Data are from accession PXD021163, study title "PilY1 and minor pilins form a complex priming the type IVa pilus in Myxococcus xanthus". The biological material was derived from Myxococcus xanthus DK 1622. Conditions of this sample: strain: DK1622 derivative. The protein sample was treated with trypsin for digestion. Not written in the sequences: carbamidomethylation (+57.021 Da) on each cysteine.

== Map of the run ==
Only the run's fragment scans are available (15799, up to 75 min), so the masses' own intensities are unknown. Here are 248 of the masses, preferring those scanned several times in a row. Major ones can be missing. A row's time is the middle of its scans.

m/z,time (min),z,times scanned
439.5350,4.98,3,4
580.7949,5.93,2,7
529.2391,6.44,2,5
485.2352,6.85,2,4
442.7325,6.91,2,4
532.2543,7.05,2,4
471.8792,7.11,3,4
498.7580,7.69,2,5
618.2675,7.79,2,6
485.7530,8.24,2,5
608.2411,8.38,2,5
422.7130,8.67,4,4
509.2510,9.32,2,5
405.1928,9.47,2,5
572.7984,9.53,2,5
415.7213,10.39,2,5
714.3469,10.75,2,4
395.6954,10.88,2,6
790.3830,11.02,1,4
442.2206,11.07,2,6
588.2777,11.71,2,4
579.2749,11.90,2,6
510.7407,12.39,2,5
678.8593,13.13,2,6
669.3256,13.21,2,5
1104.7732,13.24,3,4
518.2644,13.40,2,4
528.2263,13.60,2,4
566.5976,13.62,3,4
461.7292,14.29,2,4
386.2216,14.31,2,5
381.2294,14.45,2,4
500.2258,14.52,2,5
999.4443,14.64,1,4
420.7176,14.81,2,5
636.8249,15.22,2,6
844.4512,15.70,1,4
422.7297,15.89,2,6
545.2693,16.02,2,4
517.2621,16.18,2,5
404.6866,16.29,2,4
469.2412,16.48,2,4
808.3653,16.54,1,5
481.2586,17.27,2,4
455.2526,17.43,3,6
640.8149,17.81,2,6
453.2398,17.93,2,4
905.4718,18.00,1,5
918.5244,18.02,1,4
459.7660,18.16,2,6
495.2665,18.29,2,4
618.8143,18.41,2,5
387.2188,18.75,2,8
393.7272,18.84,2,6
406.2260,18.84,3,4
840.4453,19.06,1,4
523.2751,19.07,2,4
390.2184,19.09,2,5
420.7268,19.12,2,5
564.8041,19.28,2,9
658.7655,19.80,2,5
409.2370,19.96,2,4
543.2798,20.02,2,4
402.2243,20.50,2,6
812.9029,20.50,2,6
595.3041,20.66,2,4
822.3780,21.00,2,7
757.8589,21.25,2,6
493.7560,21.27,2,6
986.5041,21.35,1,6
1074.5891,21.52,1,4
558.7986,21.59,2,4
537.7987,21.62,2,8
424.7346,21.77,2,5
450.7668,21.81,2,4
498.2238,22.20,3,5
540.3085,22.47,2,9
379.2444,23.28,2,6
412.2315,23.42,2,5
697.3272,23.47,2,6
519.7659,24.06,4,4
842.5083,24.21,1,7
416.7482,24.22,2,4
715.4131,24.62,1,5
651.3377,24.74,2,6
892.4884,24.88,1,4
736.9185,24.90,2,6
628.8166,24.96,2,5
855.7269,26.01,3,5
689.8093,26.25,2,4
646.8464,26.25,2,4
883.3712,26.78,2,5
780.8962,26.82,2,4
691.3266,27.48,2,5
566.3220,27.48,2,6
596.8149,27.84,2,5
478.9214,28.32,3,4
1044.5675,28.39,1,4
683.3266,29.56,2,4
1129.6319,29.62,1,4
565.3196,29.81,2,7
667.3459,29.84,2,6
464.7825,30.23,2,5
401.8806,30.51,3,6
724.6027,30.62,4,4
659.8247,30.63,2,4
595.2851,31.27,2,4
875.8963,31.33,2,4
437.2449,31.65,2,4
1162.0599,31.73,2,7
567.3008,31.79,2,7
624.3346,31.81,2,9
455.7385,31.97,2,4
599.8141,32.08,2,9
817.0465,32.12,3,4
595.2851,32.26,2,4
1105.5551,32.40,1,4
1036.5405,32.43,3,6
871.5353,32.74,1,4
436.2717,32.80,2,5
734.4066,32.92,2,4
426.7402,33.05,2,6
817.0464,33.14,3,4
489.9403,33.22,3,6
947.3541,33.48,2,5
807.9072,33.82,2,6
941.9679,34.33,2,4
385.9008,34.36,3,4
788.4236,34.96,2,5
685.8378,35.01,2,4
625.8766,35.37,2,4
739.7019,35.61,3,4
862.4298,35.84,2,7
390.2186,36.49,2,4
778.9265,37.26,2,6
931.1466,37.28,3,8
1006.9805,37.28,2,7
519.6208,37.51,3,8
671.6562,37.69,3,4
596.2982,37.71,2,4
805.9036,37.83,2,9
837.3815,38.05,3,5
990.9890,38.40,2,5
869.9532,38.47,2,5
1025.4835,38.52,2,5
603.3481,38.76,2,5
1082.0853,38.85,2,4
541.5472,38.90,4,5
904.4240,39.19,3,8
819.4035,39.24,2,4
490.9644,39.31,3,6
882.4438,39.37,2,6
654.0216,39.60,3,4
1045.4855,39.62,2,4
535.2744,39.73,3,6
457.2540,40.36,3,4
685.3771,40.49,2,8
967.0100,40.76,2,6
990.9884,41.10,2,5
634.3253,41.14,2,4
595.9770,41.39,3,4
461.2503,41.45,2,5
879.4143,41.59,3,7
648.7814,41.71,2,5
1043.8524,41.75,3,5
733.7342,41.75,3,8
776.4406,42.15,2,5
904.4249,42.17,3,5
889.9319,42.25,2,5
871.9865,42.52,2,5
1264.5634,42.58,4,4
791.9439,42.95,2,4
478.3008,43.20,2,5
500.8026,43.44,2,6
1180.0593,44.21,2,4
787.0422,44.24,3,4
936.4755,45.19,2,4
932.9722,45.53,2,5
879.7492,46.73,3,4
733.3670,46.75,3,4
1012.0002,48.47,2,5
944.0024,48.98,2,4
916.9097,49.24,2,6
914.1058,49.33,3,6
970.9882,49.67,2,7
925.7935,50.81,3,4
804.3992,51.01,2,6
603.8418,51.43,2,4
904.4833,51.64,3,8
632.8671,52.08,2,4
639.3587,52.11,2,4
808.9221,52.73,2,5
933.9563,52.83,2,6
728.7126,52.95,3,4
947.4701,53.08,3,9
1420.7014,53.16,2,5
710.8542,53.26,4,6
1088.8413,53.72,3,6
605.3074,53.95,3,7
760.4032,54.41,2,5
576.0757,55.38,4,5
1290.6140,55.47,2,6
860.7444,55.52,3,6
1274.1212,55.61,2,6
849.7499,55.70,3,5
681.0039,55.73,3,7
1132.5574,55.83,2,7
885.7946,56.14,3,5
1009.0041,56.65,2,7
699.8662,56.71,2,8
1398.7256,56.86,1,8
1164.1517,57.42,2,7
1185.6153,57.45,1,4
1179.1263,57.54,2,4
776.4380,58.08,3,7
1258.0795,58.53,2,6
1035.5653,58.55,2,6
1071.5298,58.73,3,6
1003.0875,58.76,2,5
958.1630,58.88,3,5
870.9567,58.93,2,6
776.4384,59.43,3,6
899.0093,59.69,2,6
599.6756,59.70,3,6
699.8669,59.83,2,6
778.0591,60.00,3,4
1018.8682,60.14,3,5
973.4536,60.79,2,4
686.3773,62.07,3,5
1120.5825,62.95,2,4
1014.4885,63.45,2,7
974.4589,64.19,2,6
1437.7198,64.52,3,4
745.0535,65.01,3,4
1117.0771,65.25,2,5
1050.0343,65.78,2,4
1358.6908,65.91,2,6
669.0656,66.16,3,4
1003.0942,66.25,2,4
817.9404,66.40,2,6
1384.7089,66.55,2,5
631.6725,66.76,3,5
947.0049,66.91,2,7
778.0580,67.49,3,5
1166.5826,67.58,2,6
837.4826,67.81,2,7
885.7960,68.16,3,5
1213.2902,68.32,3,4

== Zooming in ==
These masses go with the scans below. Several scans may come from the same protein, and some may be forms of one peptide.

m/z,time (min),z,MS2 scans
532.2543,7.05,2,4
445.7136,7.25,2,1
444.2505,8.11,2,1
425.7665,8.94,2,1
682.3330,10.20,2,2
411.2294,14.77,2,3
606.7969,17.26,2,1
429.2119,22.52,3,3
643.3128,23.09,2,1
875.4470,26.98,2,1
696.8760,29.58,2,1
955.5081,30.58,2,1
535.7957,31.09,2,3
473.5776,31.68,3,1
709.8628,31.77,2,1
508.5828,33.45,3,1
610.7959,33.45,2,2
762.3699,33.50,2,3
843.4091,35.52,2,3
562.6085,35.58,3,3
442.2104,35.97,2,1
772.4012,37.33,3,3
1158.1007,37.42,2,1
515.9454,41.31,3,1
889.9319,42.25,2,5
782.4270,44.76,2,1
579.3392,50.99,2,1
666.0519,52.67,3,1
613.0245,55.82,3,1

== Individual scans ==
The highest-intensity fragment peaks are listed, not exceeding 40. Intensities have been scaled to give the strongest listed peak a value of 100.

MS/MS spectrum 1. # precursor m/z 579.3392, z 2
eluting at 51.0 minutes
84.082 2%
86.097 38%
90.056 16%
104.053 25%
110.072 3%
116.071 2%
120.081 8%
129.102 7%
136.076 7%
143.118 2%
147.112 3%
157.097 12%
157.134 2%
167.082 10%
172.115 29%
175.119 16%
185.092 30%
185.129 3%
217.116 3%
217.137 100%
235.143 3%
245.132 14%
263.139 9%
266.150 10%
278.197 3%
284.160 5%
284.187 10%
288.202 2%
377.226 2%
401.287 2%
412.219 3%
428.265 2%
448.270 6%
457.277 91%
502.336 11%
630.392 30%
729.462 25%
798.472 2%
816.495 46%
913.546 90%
Proposed peptide: MLPSVQTLLR, probability 99%
Peaks accounted for:
* 86.097 = imm(L/I)
* 104.053 = imm(M)
* 157.097 = int PS-CO
* 167.082 = int PS-H2O
* 175.119 = y1
* 185.092 = int PS
* 217.137 = a2
* 245.132 = b2
* 266.150 = int PSV-H2O
* 284.160 = int PSV
* 288.202 = y2
* 401.287 = y3
* 412.219 = int PSVQ
* 448.270 = y8-H2O^2
* 457.277 = y8^2
* 502.336 = y4
* 630.392 = y5
* 729.462 = y6
* 816.495 = y7
* 913.546 = y8

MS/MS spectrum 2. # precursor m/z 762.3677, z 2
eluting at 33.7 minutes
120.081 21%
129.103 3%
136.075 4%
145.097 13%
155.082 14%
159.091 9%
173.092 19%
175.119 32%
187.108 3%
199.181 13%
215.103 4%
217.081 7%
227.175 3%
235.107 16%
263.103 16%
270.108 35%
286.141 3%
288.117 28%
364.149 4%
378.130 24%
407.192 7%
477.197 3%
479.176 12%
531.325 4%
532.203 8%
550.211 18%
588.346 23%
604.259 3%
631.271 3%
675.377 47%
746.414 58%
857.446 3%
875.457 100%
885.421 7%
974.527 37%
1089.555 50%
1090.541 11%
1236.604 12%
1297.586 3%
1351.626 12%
Proposed peptide: ATDFDVEASGGSIVR, probability 99%
Peaks accounted for:
* 120.081 = imm(F)
* 145.097 = a2
* 155.082 = b2-H2O
* 173.092 = b2
* 175.119 = y1
* 187.108 = int DV-CO
* 215.103 = int DV
* 217.081 = int TD
* 235.107 = int DF-CO
* 263.103 = int DF
* 270.108 = b3-H2O
* 288.117 = b3
* 364.149 = int TDF
* 378.130 = int DFD
* 477.197 = int DFDV
* 479.176 = int TDFD
* 531.325 = y5
* 532.203 = b5-H2O
* 550.211 = b5
* 588.346 = y6
* 631.271 = b6-H2O
* 675.377 = y7
* 746.414 = y8
* 857.446 = y9-H2O
* 875.457 = y9
* 974.527 = y10
* 1089.555 = y11

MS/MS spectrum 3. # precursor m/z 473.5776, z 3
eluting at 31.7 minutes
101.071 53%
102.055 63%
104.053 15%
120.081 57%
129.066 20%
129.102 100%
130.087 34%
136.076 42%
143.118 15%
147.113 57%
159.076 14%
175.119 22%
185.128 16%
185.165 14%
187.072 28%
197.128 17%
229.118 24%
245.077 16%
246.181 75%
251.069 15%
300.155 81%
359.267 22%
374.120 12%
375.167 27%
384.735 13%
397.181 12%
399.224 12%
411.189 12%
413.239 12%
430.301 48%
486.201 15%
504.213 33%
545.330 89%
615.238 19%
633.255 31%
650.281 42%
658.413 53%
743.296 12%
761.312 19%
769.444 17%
Proposed peptide: KMDEEQLDALVK, probability 99%
Peaks accounted for:
* 101.071 = imm(Q)
* 102.055 = imm(E)
* 104.053 = imm(M)
* 129.102 = y1-H2O
* 130.087 = y1-NH3
* 147.113 = y1
* 159.076 = int DA-CO
* 185.128 = int AL
* 187.072 = int DA
* 229.118 = int LD
* 245.077 = int DE
* 246.181 = y2
* 300.155 = int LDA
* 359.267 = y3
* 374.120 = int DEE
* 375.167 = b3
* 384.735 = y7-H2O^2
* 399.224 = int DALV
* 413.239 = int LDAL
* 430.301 = y4
* 486.201 = b4-H2O
* 504.213 = b4
* 545.330 = y5
* 615.238 = b5-H2O
* 633.255 = b5
* 658.413 = y6
* 743.296 = b6-H2O
* 761.312 = b6
* 769.444 = y7-NH3

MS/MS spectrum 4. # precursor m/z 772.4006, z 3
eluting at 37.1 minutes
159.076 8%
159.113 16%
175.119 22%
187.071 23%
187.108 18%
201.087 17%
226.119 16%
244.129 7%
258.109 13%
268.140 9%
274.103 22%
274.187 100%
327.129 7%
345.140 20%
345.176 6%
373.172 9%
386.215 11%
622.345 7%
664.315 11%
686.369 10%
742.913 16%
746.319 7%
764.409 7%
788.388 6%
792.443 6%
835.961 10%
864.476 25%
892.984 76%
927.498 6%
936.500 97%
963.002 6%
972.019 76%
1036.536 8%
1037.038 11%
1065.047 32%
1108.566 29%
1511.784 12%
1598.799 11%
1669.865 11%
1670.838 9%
Proposed peptide: VSGEASGGSVLQLVSRPSQSDVR, probability 99%
Peaks accounted for:
* 159.076 = int AS
* 159.113 = a2
* 175.119 = y1
* 187.071 = int GE
* 187.108 = b2
* 201.087 = int EA
* 226.119 = b3-H2O
* 244.129 = b3
* 258.109 = int GEA
* 274.103 = int SGE
* 274.187 = y2
* 345.140 = int SGEA
* 345.176 = a4
* 373.172 = b4
* 622.345 = y11^2
* 686.369 = y12^2
* 742.913 = y13^2
* 764.409 = b16^2
* 788.388 = y7
* 792.443 = y14^2
* 835.961 = y15^2
* 864.476 = y16^2
* 892.984 = y17^2
* 927.498 = y18-H2O^2
* 936.500 = y18^2
* 972.019 = y19^2
* 1036.536 = y20^2
* 1037.038 = y20^2 M+1
* 1065.047 = y21^2
* 1108.566 = y22^2

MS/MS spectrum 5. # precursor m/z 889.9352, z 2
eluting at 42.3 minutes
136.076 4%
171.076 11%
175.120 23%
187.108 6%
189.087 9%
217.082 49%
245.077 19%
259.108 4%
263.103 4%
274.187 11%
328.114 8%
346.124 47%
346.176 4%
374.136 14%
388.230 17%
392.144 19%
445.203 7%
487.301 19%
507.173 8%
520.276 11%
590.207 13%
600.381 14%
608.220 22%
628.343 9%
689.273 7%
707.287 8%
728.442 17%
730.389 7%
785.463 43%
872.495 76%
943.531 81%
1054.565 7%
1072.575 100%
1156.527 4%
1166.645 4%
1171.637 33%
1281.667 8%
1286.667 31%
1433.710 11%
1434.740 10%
Proposed peptide: TDEFDVEASGGAIVNVR, probability 99%
Peaks accounted for:
* 175.120 = y1
* 189.087 = a2
* 217.082 = b2
* 245.077 = int DE
* 263.103 = int FD
* 274.187 = y2
* 328.114 = b3-H2O
* 346.124 = b3
* 374.136 = int DEF-H2O
* 388.230 = y3
* 392.144 = int DEF
* 487.301 = y4
* 507.173 = int DEFD
* 590.207 = b5-H2O
* 600.381 = y5
* 608.220 = b5
* 689.273 = b6-H2O
* 707.287 = b6
* 728.442 = y7
* 785.463 = y8
* 872.495 = y9
* 943.531 = y10
* 1054.565 = y11-H2O
* 1072.575 = y11
* 1171.637 = y12
* 1286.667 = y13

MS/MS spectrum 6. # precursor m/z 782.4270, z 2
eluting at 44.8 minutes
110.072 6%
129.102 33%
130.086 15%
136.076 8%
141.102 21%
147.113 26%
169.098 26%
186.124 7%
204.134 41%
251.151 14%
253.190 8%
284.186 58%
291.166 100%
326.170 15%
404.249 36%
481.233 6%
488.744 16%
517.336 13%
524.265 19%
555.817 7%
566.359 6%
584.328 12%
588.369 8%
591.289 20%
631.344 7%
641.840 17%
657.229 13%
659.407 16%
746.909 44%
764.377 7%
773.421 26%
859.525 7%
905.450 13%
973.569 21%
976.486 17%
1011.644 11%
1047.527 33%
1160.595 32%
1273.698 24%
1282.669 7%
Proposed peptide: APLDGHNSLAALISGK, probability 90%
Peaks accounted for:
* 110.072 = imm(H)
* 129.102 = y1-H2O
* 130.086 = y1-NH3
* 141.102 = a2
* 147.113 = y1
* 169.098 = b2
* 186.124 = y2-H2O
* 204.134 = y2
* 291.166 = y3
* 326.170 = int PLD
* 404.249 = y4
* 488.744 = b10^2
* 517.336 = y5
* 524.265 = b11^2
* 555.817 = y11^2
* 584.328 = y12^2
* 588.369 = y6
* 591.289 = b6
* 641.840 = y13^2
* 659.407 = y7
* 746.909 = y15^2
* 773.421 = p-H2O^2
* 859.525 = y9
* 905.450 = b9
* 973.569 = y10
* 976.486 = b10
* 1047.527 = b11
* 1160.595 = b12
* 1273.698 = b13
* 1282.669 = y13

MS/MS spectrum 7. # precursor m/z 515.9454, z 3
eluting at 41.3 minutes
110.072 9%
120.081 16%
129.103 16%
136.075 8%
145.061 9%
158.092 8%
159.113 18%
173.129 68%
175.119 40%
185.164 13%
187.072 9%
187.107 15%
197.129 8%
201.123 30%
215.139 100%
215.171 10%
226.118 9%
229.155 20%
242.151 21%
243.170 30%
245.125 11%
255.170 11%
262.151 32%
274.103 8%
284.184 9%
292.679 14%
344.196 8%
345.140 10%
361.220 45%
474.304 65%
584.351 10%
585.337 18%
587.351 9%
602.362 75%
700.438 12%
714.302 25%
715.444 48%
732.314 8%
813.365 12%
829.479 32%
Proposed peptide: VSGEASGGSVLQLVSR, probability 99%
Peaks accounted for:
* 145.061 = int SG
* 158.092 = y1-NH3
* 159.113 = a2
* 175.119 = y1
* 187.072 = int GE
* 187.107 = b2
* 226.118 = b3-H2O
* 242.151 = int LQ
* 245.125 = y2-NH3
* 262.151 = y2
* 274.103 = int SGE
* 292.679 = y5-H2O^2
* 344.196 = y3-NH3
* 345.140 = int SGEA
* 361.220 = y3
* 474.304 = y4
* 584.351 = y5-H2O
* 585.337 = y5-NH3
* 602.362 = y5
* 714.302 = b9-H2O
* 715.444 = y6
* 732.314 = b9

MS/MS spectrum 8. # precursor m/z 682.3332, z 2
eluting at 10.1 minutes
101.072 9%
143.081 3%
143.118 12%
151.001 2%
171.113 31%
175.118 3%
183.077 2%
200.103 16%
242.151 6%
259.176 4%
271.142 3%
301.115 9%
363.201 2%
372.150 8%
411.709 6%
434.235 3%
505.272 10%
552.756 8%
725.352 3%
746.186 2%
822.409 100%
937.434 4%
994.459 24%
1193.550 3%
Proposed peptide: VAAQGDPGYAATSR, probability 99%
Peaks accounted for:
* 101.072 = imm(Q)
* 143.081 = int AA
* 143.118 = a2
* 171.113 = b2
* 175.118 = y1
* 200.103 = int AQ
* 242.151 = b3
* 271.142 = int AAQ
* 301.115 = int QGD
* 363.201 = y3
* 372.150 = int AQGD
* 411.709 = y8^2
* 434.235 = y4
* 505.272 = y5
* 552.756 = y11-H2O^2
* 725.352 = y7
* 822.409 = y8
* 937.434 = y9
* 994.459 = y10
* 1193.550 = y12

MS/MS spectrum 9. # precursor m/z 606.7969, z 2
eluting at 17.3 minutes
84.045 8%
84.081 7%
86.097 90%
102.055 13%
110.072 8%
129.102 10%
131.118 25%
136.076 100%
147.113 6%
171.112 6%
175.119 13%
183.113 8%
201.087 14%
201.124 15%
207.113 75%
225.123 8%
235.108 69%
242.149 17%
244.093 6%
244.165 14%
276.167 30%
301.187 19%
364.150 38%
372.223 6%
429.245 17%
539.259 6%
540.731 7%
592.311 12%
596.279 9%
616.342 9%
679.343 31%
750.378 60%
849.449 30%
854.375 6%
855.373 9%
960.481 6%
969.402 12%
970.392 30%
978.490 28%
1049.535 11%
Proposed peptide: YAEVASYGAGPK, probability 99%
Peaks accounted for:
* 84.045 = imm(E-H2O)
* 84.081 = imm(K-NH3)
* 102.055 = imm(E)
* 129.102 = y1-H2O
* 136.076 = imm(Y)
* 147.113 = y1
* 171.112 = int VA
* 201.087 = int AE
* 207.113 = a2
* 235.108 = b2
* 244.165 = y2
* 301.187 = y3
* 364.150 = b3
* 372.223 = y4
* 429.245 = y5
* 592.311 = y6
* 679.343 = y7
* 750.378 = y8
* 849.449 = y9
* 960.481 = y10-H2O
* 978.490 = y10
* 1049.535 = y11

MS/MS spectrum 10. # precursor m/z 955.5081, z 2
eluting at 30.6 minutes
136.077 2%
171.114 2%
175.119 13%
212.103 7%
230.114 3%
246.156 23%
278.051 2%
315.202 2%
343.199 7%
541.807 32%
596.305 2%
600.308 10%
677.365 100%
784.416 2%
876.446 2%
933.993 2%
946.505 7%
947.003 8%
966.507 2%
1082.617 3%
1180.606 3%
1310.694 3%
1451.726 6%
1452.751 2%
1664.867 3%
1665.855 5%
Proposed peptide: GTALVDGVDVVQRPQEAR, probability 90%
Peaks accounted for:
* 175.119 = y1
* 212.103 = b3-H2O
* 230.114 = b3
* 246.156 = y2
* 315.202 = a4
* 343.199 = b4
* 541.807 = y9^2
* 596.305 = b7-H2O
* 600.308 = y5
* 677.365 = y12^2
* 784.416 = y14^2
* 946.505 = p-H2O^2
* 947.003 = p-NH3^2
* 966.507 = y8-NH3
* 1082.617 = y9
* 1180.606 = y10-NH3
* 1310.694 = b13
* 1451.726 = y13-NH3
* 1664.867 = b16

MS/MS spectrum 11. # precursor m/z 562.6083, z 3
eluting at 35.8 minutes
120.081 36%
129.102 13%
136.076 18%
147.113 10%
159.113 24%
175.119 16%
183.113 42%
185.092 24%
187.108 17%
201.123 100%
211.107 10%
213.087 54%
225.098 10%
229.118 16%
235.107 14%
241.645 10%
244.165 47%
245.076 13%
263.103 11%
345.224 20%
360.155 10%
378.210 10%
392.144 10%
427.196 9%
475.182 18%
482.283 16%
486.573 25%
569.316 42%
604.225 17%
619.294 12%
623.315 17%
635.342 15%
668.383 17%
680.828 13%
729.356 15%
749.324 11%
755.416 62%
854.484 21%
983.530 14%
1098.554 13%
Proposed peptide: EVPDFDEVSVSHGIR, probability 99%
Peaks accounted for:
* 120.081 = imm(F)
* 159.113 = int VS-CO
* 175.119 = y1
* 185.092 = int PD-CO
* 187.108 = int VS
* 201.123 = a2
* 211.107 = b2-H2O
* 213.087 = int PD
* 225.098 = int SH
* 229.118 = b2
* 235.107 = int DF-CO
* 241.645 = y4^2
* 245.076 = int DE
* 263.103 = int DF
* 345.224 = y3
* 360.155 = int PDF
* 378.210 = y7^2
* 392.144 = int FDE
* 475.182 = int PDFD
* 482.283 = y4
* 486.573 = y13^3
* 569.316 = y5
* 604.225 = int PDFDE
* 623.315 = y11^2
* 668.383 = y6
* 680.828 = y12^2
* 729.356 = y13^2
* 755.416 = y7
* 854.484 = y8
* 983.530 = y9
* 1098.554 = y10

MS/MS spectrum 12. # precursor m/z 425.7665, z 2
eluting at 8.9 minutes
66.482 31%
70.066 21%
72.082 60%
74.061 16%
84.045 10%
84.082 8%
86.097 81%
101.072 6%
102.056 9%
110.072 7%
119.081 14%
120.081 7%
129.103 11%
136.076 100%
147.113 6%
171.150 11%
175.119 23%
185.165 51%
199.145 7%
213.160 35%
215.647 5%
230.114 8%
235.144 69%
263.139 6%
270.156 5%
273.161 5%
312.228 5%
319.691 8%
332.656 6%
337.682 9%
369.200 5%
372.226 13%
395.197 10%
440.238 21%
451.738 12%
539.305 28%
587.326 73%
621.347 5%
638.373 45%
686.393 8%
Proposed peptide: IVVVAHGR, probability 99%
Peaks accounted for:
* 72.082 = imm(V)
* 86.097 = imm(L/I)
* 110.072 = imm(H)
* 171.150 = int VV-CO
* 175.119 = y1
* 185.165 = a2
* 199.145 = int VV
* 213.160 = b2
* 270.156 = y5^2
* 312.228 = b3
* 319.691 = y6^2
* 369.200 = y3
* 440.238 = y4
* 539.305 = y5
* 621.347 = y6-NH3
* 638.373 = y6

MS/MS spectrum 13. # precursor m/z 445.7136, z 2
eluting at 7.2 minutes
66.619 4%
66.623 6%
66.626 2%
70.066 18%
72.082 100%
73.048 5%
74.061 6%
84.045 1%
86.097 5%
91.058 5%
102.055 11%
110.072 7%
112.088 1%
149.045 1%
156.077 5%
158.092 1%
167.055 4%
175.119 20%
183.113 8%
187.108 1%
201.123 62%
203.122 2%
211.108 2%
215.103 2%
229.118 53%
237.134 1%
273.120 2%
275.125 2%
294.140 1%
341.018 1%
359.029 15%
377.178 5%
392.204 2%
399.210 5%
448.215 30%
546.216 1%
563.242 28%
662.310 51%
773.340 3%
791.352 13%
Proposed peptide: VEVDASDR, probability 99%
Peaks accounted for:
* 72.082 = imm(V)
* 84.045 = imm(E-H2O)
* 102.055 = imm(E)
* 112.088 = imm(R-NH3)
* 158.092 = y1-NH3
* 175.119 = y1
* 187.108 = int VD-CO
* 201.123 = a2
* 211.108 = b2-H2O
* 215.103 = int VD
* 229.118 = b2
* 273.120 = y2-NH3
* 377.178 = y3
* 448.215 = y4
* 546.216 = y5-NH3
* 563.242 = y5
* 662.310 = y6
* 773.340 = y7-H2O
* 791.352 = y7

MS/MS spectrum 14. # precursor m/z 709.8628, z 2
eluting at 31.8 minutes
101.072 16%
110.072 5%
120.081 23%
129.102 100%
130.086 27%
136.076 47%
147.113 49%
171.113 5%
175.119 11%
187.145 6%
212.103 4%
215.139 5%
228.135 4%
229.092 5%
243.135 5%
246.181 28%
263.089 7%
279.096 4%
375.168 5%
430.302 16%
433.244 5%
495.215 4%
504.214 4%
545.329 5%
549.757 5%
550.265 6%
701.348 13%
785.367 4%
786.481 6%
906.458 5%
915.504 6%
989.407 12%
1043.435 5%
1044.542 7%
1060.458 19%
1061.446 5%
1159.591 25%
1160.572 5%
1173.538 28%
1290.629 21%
Same neutral mass as scan 3, at another charge and at about the same time. The peaks in common include scan 3's b3, b4, y1, y2, y4 and y5.
Proposed peptide: KMDEEQLDALVK, probability 99%
Peaks accounted for:
* 101.072 = imm(Q)
* 129.102 = y1-H2O
* 130.086 = y1-NH3
* 147.113 = y1
* 246.181 = y2
* 375.168 = b3
* 430.302 = y4
* 495.215 = b8^2
* 504.214 = b4
* 545.329 = y5
* 701.348 = p-NH3^2
* 786.481 = y7
* 915.504 = y8
* 989.407 = b8
* 1043.435 = b9-NH3
* 1044.542 = y9
* 1060.458 = b9
* 1159.591 = y10
* 1173.538 = b10
* 1290.629 = y11

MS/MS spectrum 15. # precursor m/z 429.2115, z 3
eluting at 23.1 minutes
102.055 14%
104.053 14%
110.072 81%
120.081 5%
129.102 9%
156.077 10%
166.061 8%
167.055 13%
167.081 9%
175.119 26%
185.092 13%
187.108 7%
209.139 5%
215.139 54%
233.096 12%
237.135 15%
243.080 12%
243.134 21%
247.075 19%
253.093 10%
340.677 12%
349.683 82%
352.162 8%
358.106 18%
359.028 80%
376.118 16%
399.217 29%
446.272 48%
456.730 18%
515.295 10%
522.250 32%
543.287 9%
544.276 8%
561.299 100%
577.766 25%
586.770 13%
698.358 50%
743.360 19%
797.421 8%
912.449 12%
Proposed peptide: IEMDVHDGTLR, probability 99%
Peaks accounted for:
* 102.055 = imm(E)
* 104.053 = imm(M)
* 110.072 = imm(H)
* 175.119 = y1
* 209.139 = int VH-CO
* 215.139 = a2
* 237.135 = int VH
* 243.134 = b2
* 247.075 = int MD
* 253.093 = int HD
* 340.677 = y6-H2O^2
* 349.683 = y6^2
* 352.162 = int DVH
* 358.106 = int EMD-H2O
* 376.118 = int EMD
* 399.217 = y7^2
* 446.272 = y4
* 456.730 = y8^2
* 522.250 = y9^2
* 543.287 = y5-H2O
* 544.276 = y5-NH3
* 561.299 = y5
* 577.766 = y10-H2O^2
* 586.770 = y10^2
* 698.358 = y6
* 797.421 = y7
* 912.449 = y8

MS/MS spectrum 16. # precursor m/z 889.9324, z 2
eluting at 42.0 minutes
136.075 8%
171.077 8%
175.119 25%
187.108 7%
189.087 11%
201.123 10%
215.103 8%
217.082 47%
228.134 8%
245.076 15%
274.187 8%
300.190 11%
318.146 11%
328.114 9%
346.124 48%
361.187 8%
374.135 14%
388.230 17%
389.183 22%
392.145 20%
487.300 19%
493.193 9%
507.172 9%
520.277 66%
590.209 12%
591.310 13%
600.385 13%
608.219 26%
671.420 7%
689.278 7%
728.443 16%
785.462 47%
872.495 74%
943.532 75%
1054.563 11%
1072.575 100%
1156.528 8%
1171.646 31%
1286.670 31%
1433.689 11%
The same precursor as scan 5 and at about the same time. The peaks in common include scan 5's y5, y7, y8, y9, y10, y11, y12 and y13.
Proposed peptide: TDEFDVEASGGAIVNVR, probability 99%
Peaks accounted for:
* 175.119 = y1
* 187.108 = int DV-CO
* 189.087 = a2
* 215.103 = int DV
* 217.082 = b2
* 245.076 = int DE
* 274.187 = y2
* 328.114 = b3-H2O
* 346.124 = b3
* 374.135 = int DEF-H2O
* 388.230 = y3
* 392.145 = int DEF
* 487.300 = y4
* 493.193 = b4
* 507.172 = int DEFD
* 590.209 = b5-H2O
* 600.385 = y5
* 608.219 = b5
* 671.420 = y6
* 689.278 = b6-H2O
* 728.443 = y7
* 785.462 = y8
* 872.495 = y9
* 943.532 = y10
* 1054.563 = y11-H2O
* 1072.575 = y11
* 1171.646 = y12
* 1286.670 = y13

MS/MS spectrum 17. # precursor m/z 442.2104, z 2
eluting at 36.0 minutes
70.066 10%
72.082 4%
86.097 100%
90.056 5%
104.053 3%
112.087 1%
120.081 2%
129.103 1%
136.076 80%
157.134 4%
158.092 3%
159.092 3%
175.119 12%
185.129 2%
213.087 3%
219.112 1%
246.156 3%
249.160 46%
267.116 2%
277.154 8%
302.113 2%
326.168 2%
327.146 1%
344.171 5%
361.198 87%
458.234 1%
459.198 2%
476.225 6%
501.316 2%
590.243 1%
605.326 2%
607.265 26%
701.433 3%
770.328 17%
Proposed peptide: LYMGPM[+15.9949]R, probability 99%
Peaks accounted for:
* 70.066 = imm(P)
* 86.097 = imm(L/I)
* 104.053 = imm(M)
* 112.087 = imm(R-NH3)
* 136.076 = imm(Y)
* 158.092 = y1-NH3
* 175.119 = y1
* 249.160 = a2
* 277.154 = b2
* 302.113 = int GPM[+15.9949]
* 459.198 = y4-NH3
* 476.225 = y4
* 590.243 = y5-NH3
* 607.265 = y5
* 770.328 = y6

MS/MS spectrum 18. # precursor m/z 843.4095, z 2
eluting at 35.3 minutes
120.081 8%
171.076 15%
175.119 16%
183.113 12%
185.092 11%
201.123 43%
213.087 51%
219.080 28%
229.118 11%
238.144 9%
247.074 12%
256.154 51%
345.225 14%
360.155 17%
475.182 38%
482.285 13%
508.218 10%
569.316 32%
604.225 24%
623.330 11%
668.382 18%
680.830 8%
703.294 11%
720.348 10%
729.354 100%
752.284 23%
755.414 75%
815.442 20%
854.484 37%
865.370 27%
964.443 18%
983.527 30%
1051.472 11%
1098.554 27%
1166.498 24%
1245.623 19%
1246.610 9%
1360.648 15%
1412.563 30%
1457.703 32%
The same neutral mass as scan 11, in a different charge state and at about the same time. The peaks in common include that scan's y5, y6, y7, y8, y9, y10, y12^2 and y13^2.
Proposed peptide: EVPDFDEVSVSHGIR, probability 99%
Peaks accounted for:
* 120.081 = imm(F)
* 175.119 = y1
* 185.092 = int PD-CO
* 201.123 = a2
* 213.087 = int PD
* 229.118 = b2
* 345.225 = y3
* 360.155 = int PDF
* 475.182 = int PDFD
* 482.285 = y4
* 569.316 = y5
* 604.225 = int PDFDE
* 668.382 = y6
* 680.830 = y12^2
* 703.294 = b6
* 720.348 = y13-H2O^2
* 729.354 = y13^2
* 755.414 = y7
* 854.484 = y8
* 983.527 = y9
* 1098.554 = y10
* 1245.623 = y11
* 1360.648 = y12
* 1457.703 = y13

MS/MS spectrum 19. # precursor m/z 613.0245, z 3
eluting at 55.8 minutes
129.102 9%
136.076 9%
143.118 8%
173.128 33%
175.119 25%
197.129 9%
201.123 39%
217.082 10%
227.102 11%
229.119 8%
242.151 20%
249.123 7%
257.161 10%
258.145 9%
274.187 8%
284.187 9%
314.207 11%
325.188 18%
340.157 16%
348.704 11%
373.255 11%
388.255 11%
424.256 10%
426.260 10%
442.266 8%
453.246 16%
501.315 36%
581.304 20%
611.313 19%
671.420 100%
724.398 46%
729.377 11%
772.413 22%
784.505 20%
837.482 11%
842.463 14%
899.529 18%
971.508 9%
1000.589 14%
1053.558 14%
Proposed peptide: TTHITGILTDIGIQVVR, probability 99%
Peaks accounted for:
* 175.119 = y1
* 201.123 = int DI-CO
* 217.082 = int TD
* 229.119 = int DI
* 242.151 = int IQ
* 257.161 = y2-NH3
* 274.187 = y2
* 373.255 = y3
* 453.246 = b4
* 501.315 = y4
* 611.313 = b6
* 671.420 = y6
* 724.398 = b7
* 784.505 = y7
* 837.482 = b8
* 899.529 = y8
* 1053.558 = b10

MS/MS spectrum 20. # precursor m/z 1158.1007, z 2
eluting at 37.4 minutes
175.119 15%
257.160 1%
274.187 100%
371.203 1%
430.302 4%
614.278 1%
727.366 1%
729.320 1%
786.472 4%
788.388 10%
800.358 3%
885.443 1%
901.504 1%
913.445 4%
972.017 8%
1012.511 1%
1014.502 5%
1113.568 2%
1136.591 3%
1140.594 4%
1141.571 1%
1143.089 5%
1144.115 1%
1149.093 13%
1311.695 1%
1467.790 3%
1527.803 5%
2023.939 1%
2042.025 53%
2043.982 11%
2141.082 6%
Same neutral mass as scan 4, at another charge and at about the same time. Shared peaks include scan 4's y1, y2, y7 and y19^2.
Proposed peptide: VSGEASGGSVLQLVSRPSQSDVR, probability 60%
Peaks accounted for:
* 175.119 = y1
* 257.160 = y2-NH3
* 274.187 = y2
* 371.203 = y3-H2O
* 614.278 = int PSQSDV
* 788.388 = y7
* 972.017 = y19^2
* 1012.511 = b21-H2O^2
* 1014.502 = y9-NH3
* 1113.568 = y10-NH3
* 1149.093 = p-H2O^2
* 1467.790 = y13-NH3
* 1527.803 = b16
* 2042.025 = b21
* 2141.082 = b22

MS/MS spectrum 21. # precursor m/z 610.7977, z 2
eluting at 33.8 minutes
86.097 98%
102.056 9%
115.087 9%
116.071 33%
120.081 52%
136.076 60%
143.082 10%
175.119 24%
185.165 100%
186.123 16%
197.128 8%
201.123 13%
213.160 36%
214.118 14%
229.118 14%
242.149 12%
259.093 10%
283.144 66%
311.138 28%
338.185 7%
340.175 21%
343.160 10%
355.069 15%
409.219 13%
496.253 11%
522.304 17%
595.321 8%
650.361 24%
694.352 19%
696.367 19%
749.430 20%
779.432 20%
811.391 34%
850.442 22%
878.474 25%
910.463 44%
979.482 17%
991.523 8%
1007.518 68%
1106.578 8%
Proposed peptide: FYVDTVTGYR, probability 99%
Peaks accounted for:
* 120.081 = imm(F)
* 136.076 = imm(Y)
* 175.119 = y1
* 283.144 = a2
* 311.138 = b2
* 338.185 = y2
* 340.175 = y6-NH3^2
* 496.253 = y4
* 595.321 = y5
* 696.367 = y6
* 811.391 = y7
* 910.463 = y8
Another precursor seems to contribute: LVEEVQLAYR [z=2] - b2 213.160, y3 409.219, y4 522.304, y5 650.361, y6 749.430, y7 878.474, y8 1007.518, y9 1106.578

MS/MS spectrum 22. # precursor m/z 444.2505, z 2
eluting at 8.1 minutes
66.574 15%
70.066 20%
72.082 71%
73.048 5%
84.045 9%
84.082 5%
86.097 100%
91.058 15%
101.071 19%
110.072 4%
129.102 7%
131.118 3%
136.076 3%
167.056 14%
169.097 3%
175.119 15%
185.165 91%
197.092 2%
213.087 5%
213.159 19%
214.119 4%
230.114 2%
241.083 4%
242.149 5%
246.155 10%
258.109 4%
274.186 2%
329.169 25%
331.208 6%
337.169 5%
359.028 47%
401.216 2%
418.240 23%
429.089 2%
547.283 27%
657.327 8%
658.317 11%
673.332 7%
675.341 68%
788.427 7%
Proposed peptide: VIQESGVR, probability 99%
Peaks accounted for:
* 72.082 = imm(V)
* 84.045 = imm(E-H2O)
* 86.097 = imm(L/I)
* 101.071 = imm(Q)
* 175.119 = y1
* 185.165 = a2
* 213.159 = b2
* 230.114 = int QE-CO
* 242.149 = int IQ
* 258.109 = int QE
* 274.186 = y2
* 329.169 = y6-H2O^2
* 331.208 = y3
* 401.216 = y4-NH3
* 418.240 = y4
* 547.283 = y5
* 657.327 = y6-H2O
* 658.317 = y6-NH3
* 675.341 = y6
* 788.427 = y7

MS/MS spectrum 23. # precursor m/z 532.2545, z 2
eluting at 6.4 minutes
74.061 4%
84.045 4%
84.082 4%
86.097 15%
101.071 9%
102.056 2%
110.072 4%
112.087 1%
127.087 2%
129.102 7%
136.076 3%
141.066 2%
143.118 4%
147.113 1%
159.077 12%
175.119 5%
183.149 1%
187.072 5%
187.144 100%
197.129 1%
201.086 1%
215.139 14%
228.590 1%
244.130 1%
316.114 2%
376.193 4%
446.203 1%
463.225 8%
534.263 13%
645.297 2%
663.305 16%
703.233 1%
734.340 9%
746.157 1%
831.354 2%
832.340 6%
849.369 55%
Proposed peptide: TLDAEASGGSR, probability 99%
Peaks accounted for:
* 74.061 = a1
* 84.045 = imm(E-H2O)
* 86.097 = imm(L/I)
* 102.056 = imm(E)
* 112.087 = imm(R-NH3)
* 141.066 = int AS-H2O
* 159.077 = int AS
* 175.119 = y1
* 187.072 = int DA
* 187.144 = a2
* 197.129 = b2-H2O
* 201.086 = int AE
* 215.139 = b2
* 316.114 = int DAE
* 376.193 = y4
* 446.203 = y5-NH3
* 463.225 = y5
* 534.263 = y6
* 645.297 = y7-H2O
* 663.305 = y7
* 734.340 = y8
* 831.354 = y9-H2O
* 832.340 = y9-NH3
* 849.369 = y9

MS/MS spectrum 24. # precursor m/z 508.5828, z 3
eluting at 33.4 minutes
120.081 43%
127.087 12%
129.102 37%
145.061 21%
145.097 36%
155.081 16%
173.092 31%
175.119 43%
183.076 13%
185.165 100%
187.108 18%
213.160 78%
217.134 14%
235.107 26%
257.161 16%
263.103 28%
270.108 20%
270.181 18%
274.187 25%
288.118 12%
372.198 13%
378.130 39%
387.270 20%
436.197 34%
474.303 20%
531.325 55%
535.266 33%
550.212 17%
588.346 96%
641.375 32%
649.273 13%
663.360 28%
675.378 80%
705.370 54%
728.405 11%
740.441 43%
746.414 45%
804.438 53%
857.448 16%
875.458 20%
Same neutral mass as scan 2, at another charge and at about the same time. The peaks in common include scan 2's b3, b5, y1, y5, y6, y7, y8 and y9.
Proposed peptide: ATDFDVEASGGSIVR, probability 99%
Peaks accounted for:
* 120.081 = imm(F)
* 145.061 = int SG
* 145.097 = a2
* 155.081 = b2-H2O
* 173.092 = b2
* 175.119 = y1
* 235.107 = int DF-CO
* 257.161 = y2-NH3
* 263.103 = int DF
* 270.108 = b3-H2O
* 274.187 = y2
* 288.118 = b3
* 378.130 = int DFD
* 387.270 = y3
* 474.303 = y4
* 531.325 = y5
* 550.212 = b5
* 588.346 = y6
* 675.378 = y7
* 728.405 = y8-H2O
* 746.414 = y8
* 857.448 = y9-H2O
* 875.458 = y9
Another precursor seems to contribute: LVVGLVGM[+15.9949]GR [z=2] - b2 213.160, y4 436.197, y5 535.266, y7 705.370, y8 804.438

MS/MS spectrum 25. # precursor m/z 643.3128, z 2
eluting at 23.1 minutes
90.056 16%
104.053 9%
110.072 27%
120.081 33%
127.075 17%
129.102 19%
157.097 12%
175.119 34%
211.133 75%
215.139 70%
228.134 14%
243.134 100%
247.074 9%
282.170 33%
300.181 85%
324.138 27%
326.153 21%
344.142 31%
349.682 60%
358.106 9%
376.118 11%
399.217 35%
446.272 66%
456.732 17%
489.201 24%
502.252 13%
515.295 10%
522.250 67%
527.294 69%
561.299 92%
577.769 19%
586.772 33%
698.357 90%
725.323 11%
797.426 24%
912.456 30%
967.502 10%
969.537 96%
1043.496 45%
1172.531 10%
The same neutral mass as scan 15, at another charge and at about the same time. Recurring here: that scan's y6, y6^2, y7, y7^2, y8, y8^2, y9^2 and y10^2.
Proposed peptide: IEMDVHDGTLR, probability 99%
Peaks accounted for:
* 104.053 = imm(M)
* 110.072 = imm(H)
* 175.119 = y1
* 215.139 = a2
* 243.134 = b2
* 247.074 = int MD
* 349.682 = y6^2
* 358.106 = int EMD-H2O
* 376.118 = int EMD
* 399.217 = y7^2
* 446.272 = y4
* 456.732 = y8^2
* 489.201 = b4
* 522.250 = y9^2
* 561.299 = y5
* 577.769 = y10-H2O^2
* 586.772 = y10^2
* 698.357 = y6
* 725.323 = b6
* 797.426 = y7
* 912.456 = y8
* 1043.496 = y9
* 1172.531 = y10

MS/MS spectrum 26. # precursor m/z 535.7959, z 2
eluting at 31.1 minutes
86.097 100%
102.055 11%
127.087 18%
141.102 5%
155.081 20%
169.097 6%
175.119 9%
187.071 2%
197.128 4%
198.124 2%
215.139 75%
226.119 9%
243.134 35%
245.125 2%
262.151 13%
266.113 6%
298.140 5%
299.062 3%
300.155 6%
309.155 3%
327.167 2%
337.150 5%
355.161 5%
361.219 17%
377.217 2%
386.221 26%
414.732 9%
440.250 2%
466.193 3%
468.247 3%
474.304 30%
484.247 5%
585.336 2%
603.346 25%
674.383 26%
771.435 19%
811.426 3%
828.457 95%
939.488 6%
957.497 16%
Proposed peptide: LEGPAELVSR, probability 99%
Peaks accounted for:
* 86.097 = imm(L/I)
* 102.055 = imm(E)
* 127.087 = int GP-CO
* 141.102 = int PA-CO
* 155.081 = int GP
* 169.097 = int PA
* 175.119 = y1
* 187.071 = int EG
* 215.139 = a2
* 226.119 = int GPA
* 243.134 = b2
* 245.125 = y2-NH3
* 262.151 = y2
* 298.140 = int PAE
* 300.155 = b3
* 355.161 = int EGPA
* 361.219 = y3
* 377.217 = y7-H2O^2
* 386.221 = y7^2
* 414.732 = y8^2
* 440.250 = a5
* 468.247 = b5
* 474.304 = y4
* 585.336 = y5-H2O
* 603.346 = y5
* 674.383 = y6
* 771.435 = y7
* 811.426 = y8-NH3
* 828.457 = y8
* 939.488 = y9-H2O
* 957.497 = y9

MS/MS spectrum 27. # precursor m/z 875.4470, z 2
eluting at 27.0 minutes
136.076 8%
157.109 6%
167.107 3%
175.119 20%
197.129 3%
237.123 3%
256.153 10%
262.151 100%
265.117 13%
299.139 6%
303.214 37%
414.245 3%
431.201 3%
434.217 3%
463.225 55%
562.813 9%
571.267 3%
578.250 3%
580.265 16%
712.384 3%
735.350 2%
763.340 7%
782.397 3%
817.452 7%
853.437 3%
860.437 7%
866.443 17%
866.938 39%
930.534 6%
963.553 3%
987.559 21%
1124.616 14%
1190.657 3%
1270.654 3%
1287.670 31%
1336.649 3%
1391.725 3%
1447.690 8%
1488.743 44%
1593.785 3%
Proposed peptide: YYGELHGLSGAALDKR, probability 90%
Peaks accounted for:
* 136.076 = imm(Y)
* 157.109 = y1-H2O
* 175.119 = y1
* 299.139 = a2
* 303.214 = y2
* 562.813 = y11^2
* 712.384 = y14^2
* 735.350 = a6
* 763.340 = b6
* 817.452 = y8
* 866.443 = p-H2O^2
* 866.938 = p-NH3^2
* 930.534 = y9
* 987.559 = y10
* 1124.616 = y11
* 1447.690 = b14

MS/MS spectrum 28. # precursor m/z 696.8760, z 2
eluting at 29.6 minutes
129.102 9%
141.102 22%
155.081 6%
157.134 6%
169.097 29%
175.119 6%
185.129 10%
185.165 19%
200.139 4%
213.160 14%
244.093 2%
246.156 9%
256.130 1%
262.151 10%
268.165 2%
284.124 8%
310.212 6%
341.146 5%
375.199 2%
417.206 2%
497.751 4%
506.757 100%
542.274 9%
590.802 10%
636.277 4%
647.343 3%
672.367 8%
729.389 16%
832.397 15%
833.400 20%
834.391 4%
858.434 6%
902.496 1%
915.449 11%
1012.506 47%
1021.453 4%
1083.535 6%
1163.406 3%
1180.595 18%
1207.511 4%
Proposed peptide: VLPAPGEGPSLEAR, probability 99%
Peaks accounted for:
* 141.102 = int PA-CO
* 155.081 = int PG
* 169.097 = int PA
* 175.119 = y1
* 185.165 = a2
* 213.160 = b2
* 244.093 = int GEG
* 246.156 = y2
* 284.124 = int PGE
* 310.212 = b3
* 341.146 = int PGEG
* 375.199 = y3
* 497.751 = y10-H2O^2
* 506.757 = y10^2
* 542.274 = y11^2
* 590.802 = y12^2
* 647.343 = y13^2
* 672.367 = y6
* 729.389 = y7
* 858.434 = y8
* 915.449 = y9
* 1012.506 = y10
* 1083.535 = y11
* 1180.595 = y12

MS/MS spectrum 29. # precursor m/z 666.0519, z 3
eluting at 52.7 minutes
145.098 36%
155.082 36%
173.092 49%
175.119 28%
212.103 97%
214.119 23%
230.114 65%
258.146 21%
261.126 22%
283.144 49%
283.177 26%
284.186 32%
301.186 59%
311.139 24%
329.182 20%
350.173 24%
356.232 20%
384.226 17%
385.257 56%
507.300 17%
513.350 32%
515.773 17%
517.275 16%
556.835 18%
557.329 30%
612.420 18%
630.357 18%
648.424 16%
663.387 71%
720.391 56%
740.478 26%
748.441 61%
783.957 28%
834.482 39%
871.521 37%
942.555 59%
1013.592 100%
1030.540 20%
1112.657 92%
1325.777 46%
Proposed peptide: ATGVTAGLGGVVAAMQVKPLR, probability 99%
Peaks accounted for:
* 145.098 = a2
* 155.082 = b2-H2O
* 173.092 = b2
* 175.119 = y1
* 212.103 = b3-H2O
* 214.119 = int GGV
* 230.114 = b3
* 258.146 = int TGV
* 301.186 = a4
* 329.182 = b4
* 356.232 = int QVK
* 385.257 = y3
* 507.300 = y9^2
* 513.350 = y4
* 556.835 = y10^2
* 612.420 = y5
* 663.387 = y13^2
* 740.478 = y6
* 748.441 = y15^2
* 783.957 = y16^2
* 834.482 = y17^2
* 871.521 = y7
* 942.555 = y8
* 1013.592 = y9
* 1112.657 = y10
* 1325.777 = y13

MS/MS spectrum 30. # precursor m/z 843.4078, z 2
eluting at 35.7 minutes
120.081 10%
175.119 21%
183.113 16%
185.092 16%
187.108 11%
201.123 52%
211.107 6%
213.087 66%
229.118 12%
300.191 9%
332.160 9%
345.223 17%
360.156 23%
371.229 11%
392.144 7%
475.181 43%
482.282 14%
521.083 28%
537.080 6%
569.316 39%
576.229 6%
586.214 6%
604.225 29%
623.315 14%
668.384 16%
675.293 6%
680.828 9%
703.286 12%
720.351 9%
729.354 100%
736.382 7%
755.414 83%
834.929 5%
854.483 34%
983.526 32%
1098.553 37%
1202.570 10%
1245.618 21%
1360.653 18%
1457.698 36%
The same neutral mass as scan 11, at another charge and at about the same time. Shared peaks include that scan's y6, y7, y8, y9, y10, y11^2, y12^2 and y13^2.
Proposed peptide: EVPDFDEVSVSHGIR, probability 99%
Peaks accounted for:
* 120.081 = imm(F)
* 175.119 = y1
* 185.092 = int PD-CO
* 187.108 = int VS
* 201.123 = a2
* 211.107 = b2-H2O
* 213.087 = int PD
* 229.118 = b2
* 345.223 = y3
* 360.156 = int PDF
* 392.144 = int FDE
* 475.181 = int PDFD
* 482.282 = y4
* 569.316 = y5
* 604.225 = int PDFDE
* 623.315 = y11^2
* 668.384 = y6
* 680.828 = y12^2
* 703.286 = b6
* 720.351 = y13-H2O^2
* 729.354 = y13^2
* 755.414 = y7
* 854.483 = y8
* 983.526 = y9
* 1098.553 = y10
* 1245.618 = y11
* 1360.653 = y12
* 1457.698 = y13

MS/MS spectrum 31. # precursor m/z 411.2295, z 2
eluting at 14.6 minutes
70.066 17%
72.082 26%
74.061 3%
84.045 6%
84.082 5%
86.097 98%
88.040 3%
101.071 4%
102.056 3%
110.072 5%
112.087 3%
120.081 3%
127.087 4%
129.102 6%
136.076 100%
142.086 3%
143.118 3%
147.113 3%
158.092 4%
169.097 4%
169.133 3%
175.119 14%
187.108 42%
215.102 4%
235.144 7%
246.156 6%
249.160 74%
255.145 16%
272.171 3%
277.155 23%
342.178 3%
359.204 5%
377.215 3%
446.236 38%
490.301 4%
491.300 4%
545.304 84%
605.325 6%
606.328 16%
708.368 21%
Proposed peptide: LYVSSPR, probability 99%
Peaks accounted for:
* 70.066 = imm(P)
* 72.082 = imm(V)
* 86.097 = imm(L/I)
* 112.087 = imm(R-NH3)
* 136.076 = imm(Y)
* 158.092 = y1-NH3
* 169.097 = int VS-H2O
* 175.119 = y1
* 187.108 = int VS
* 249.160 = a2
* 255.145 = y2-NH3
* 272.171 = y2
* 277.155 = b2
* 342.178 = y3-NH3
* 359.204 = y3
* 446.236 = y4
* 545.304 = y5
* 708.368 = y6

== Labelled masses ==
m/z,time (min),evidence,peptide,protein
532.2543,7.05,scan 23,TLDAEASGGSR,Lipoprotein (Q1DGB8)
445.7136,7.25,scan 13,VEVDASDR,Lipoprotein (Q1DGB8)
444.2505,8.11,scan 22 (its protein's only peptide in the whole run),VIQESGVR,RDD domain protein (Q1D9I6) (rests on one peptide)
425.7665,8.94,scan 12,IVVVAHGR,natA
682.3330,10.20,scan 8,VAAQGDPGYAATSR,Saccharopine dehydrogenase NADP binding domain-containing protein (Q1D417)
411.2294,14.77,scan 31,LYVSSPR,Lipoprotein (Q1DGB8)
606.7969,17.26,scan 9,YAEVASYGAGPK,Saccharopine dehydrogenase NADP binding domain-containing protein (Q1D417)
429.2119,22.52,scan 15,IEMDVHDGTLR,Lipoprotein (Q1DGB8)
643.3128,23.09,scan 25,IEMDVHDGTLR,Lipoprotein (Q1DGB8)
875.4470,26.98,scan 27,YYGELHGLSGAALDKR,natA
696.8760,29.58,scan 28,VLPAPGEGPSLEAR,Saccharopine dehydrogenase NADP binding domain-containing protein (Q1D417)
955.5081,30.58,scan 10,GTALVDGVDVVQRPQEAR,natA
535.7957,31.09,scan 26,LEGPAELVSR,Lipoprotein (Q1DGB8)
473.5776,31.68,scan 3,KMDEEQLDALVK,DNA-binding protein (Q1D3X4)
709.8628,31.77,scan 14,KMDEEQLDALVK,DNA-binding protein (Q1D3X4)
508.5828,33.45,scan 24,ATDFDVEASGGSIVR,Lipoprotein (Q1DGB8)
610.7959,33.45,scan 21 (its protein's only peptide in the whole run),FYVDTVTGYR,Uncharacterized protein (Q1DBS0) (rests on one peptide)
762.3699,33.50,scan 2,ATDFDVEASGGSIVR,Lipoprotein (Q1DGB8)
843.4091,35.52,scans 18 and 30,EVPDFDEVSVSHGIR,Lipoprotein (Q1DGB8)
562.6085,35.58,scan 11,EVPDFDEVSVSHGIR,Lipoprotein (Q1DGB8)
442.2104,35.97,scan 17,LYMGPM[+15.9949]R,Saccharopine dehydrogenase NADP binding domain-containing protein (Q1D417)
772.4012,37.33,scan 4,VSGEASGGSVLQLVSRPSQSDVR,Lipoprotein (Q1DGB8)
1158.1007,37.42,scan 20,VSGEASGGSVLQLVSRPSQSDVR (uncertain),"Lipoprotein (Q1DGB8), if the peptide is right"
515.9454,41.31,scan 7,VSGEASGGSVLQLVSR,Lipoprotein (Q1DGB8)
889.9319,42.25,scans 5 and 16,TDEFDVEASGGAIVNVR,Lipoprotein (Q1DGB8)
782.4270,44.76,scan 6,APLDGHNSLAALISGK,-
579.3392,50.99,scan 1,MLPSVQTLLR,DNA-binding protein (Q1D3X4)
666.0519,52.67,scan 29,ATGVTAGLGGVVAAMQVKPLR,Saccharopine dehydrogenase NADP binding domain-containing protein (Q1D417)
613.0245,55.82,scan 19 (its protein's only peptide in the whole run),TTHITGILTDIGIQVVR,Membrane protein (Q1CY34) (rests on one peptide)

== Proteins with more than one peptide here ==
- Scans 1, 3 and 14: 2 peptides of DNA-binding protein (MXAN_4480, Q1D3X4). These scans cover residues 91-100 and 142-153 of its 160 residues.
- Scans 2, 4, 5, 7, 11, 13, 15, 16, 18, 23, 24, 25, 26, 30 and 31: 10 peptides of Lipoprotein (MXAN_0022, Q1DGB8). These scans cover residues 52-66, 78-98, 116-122, 141-157, 180-194 and 203-244 of its 255 residues. Scan 20 may belong here too.
- Scans 8, 9, 17, 28 and 29: 5 peptides of Saccharopine dehydrogenase NADP binding domain-containing protein (MXAN_4435, Q1D417). These scans cover residues 176-182, 273-284, 289-309, 316-329 and 357-370 of its 419 residues.
- Scans 10, 12 and 27: 3 peptides of Sodium ABC tranporter ATP-binding protein NatA (natA, Q1CXC9). These scans cover residues 57-74, 98-113 and 203-210 of its 245 residues.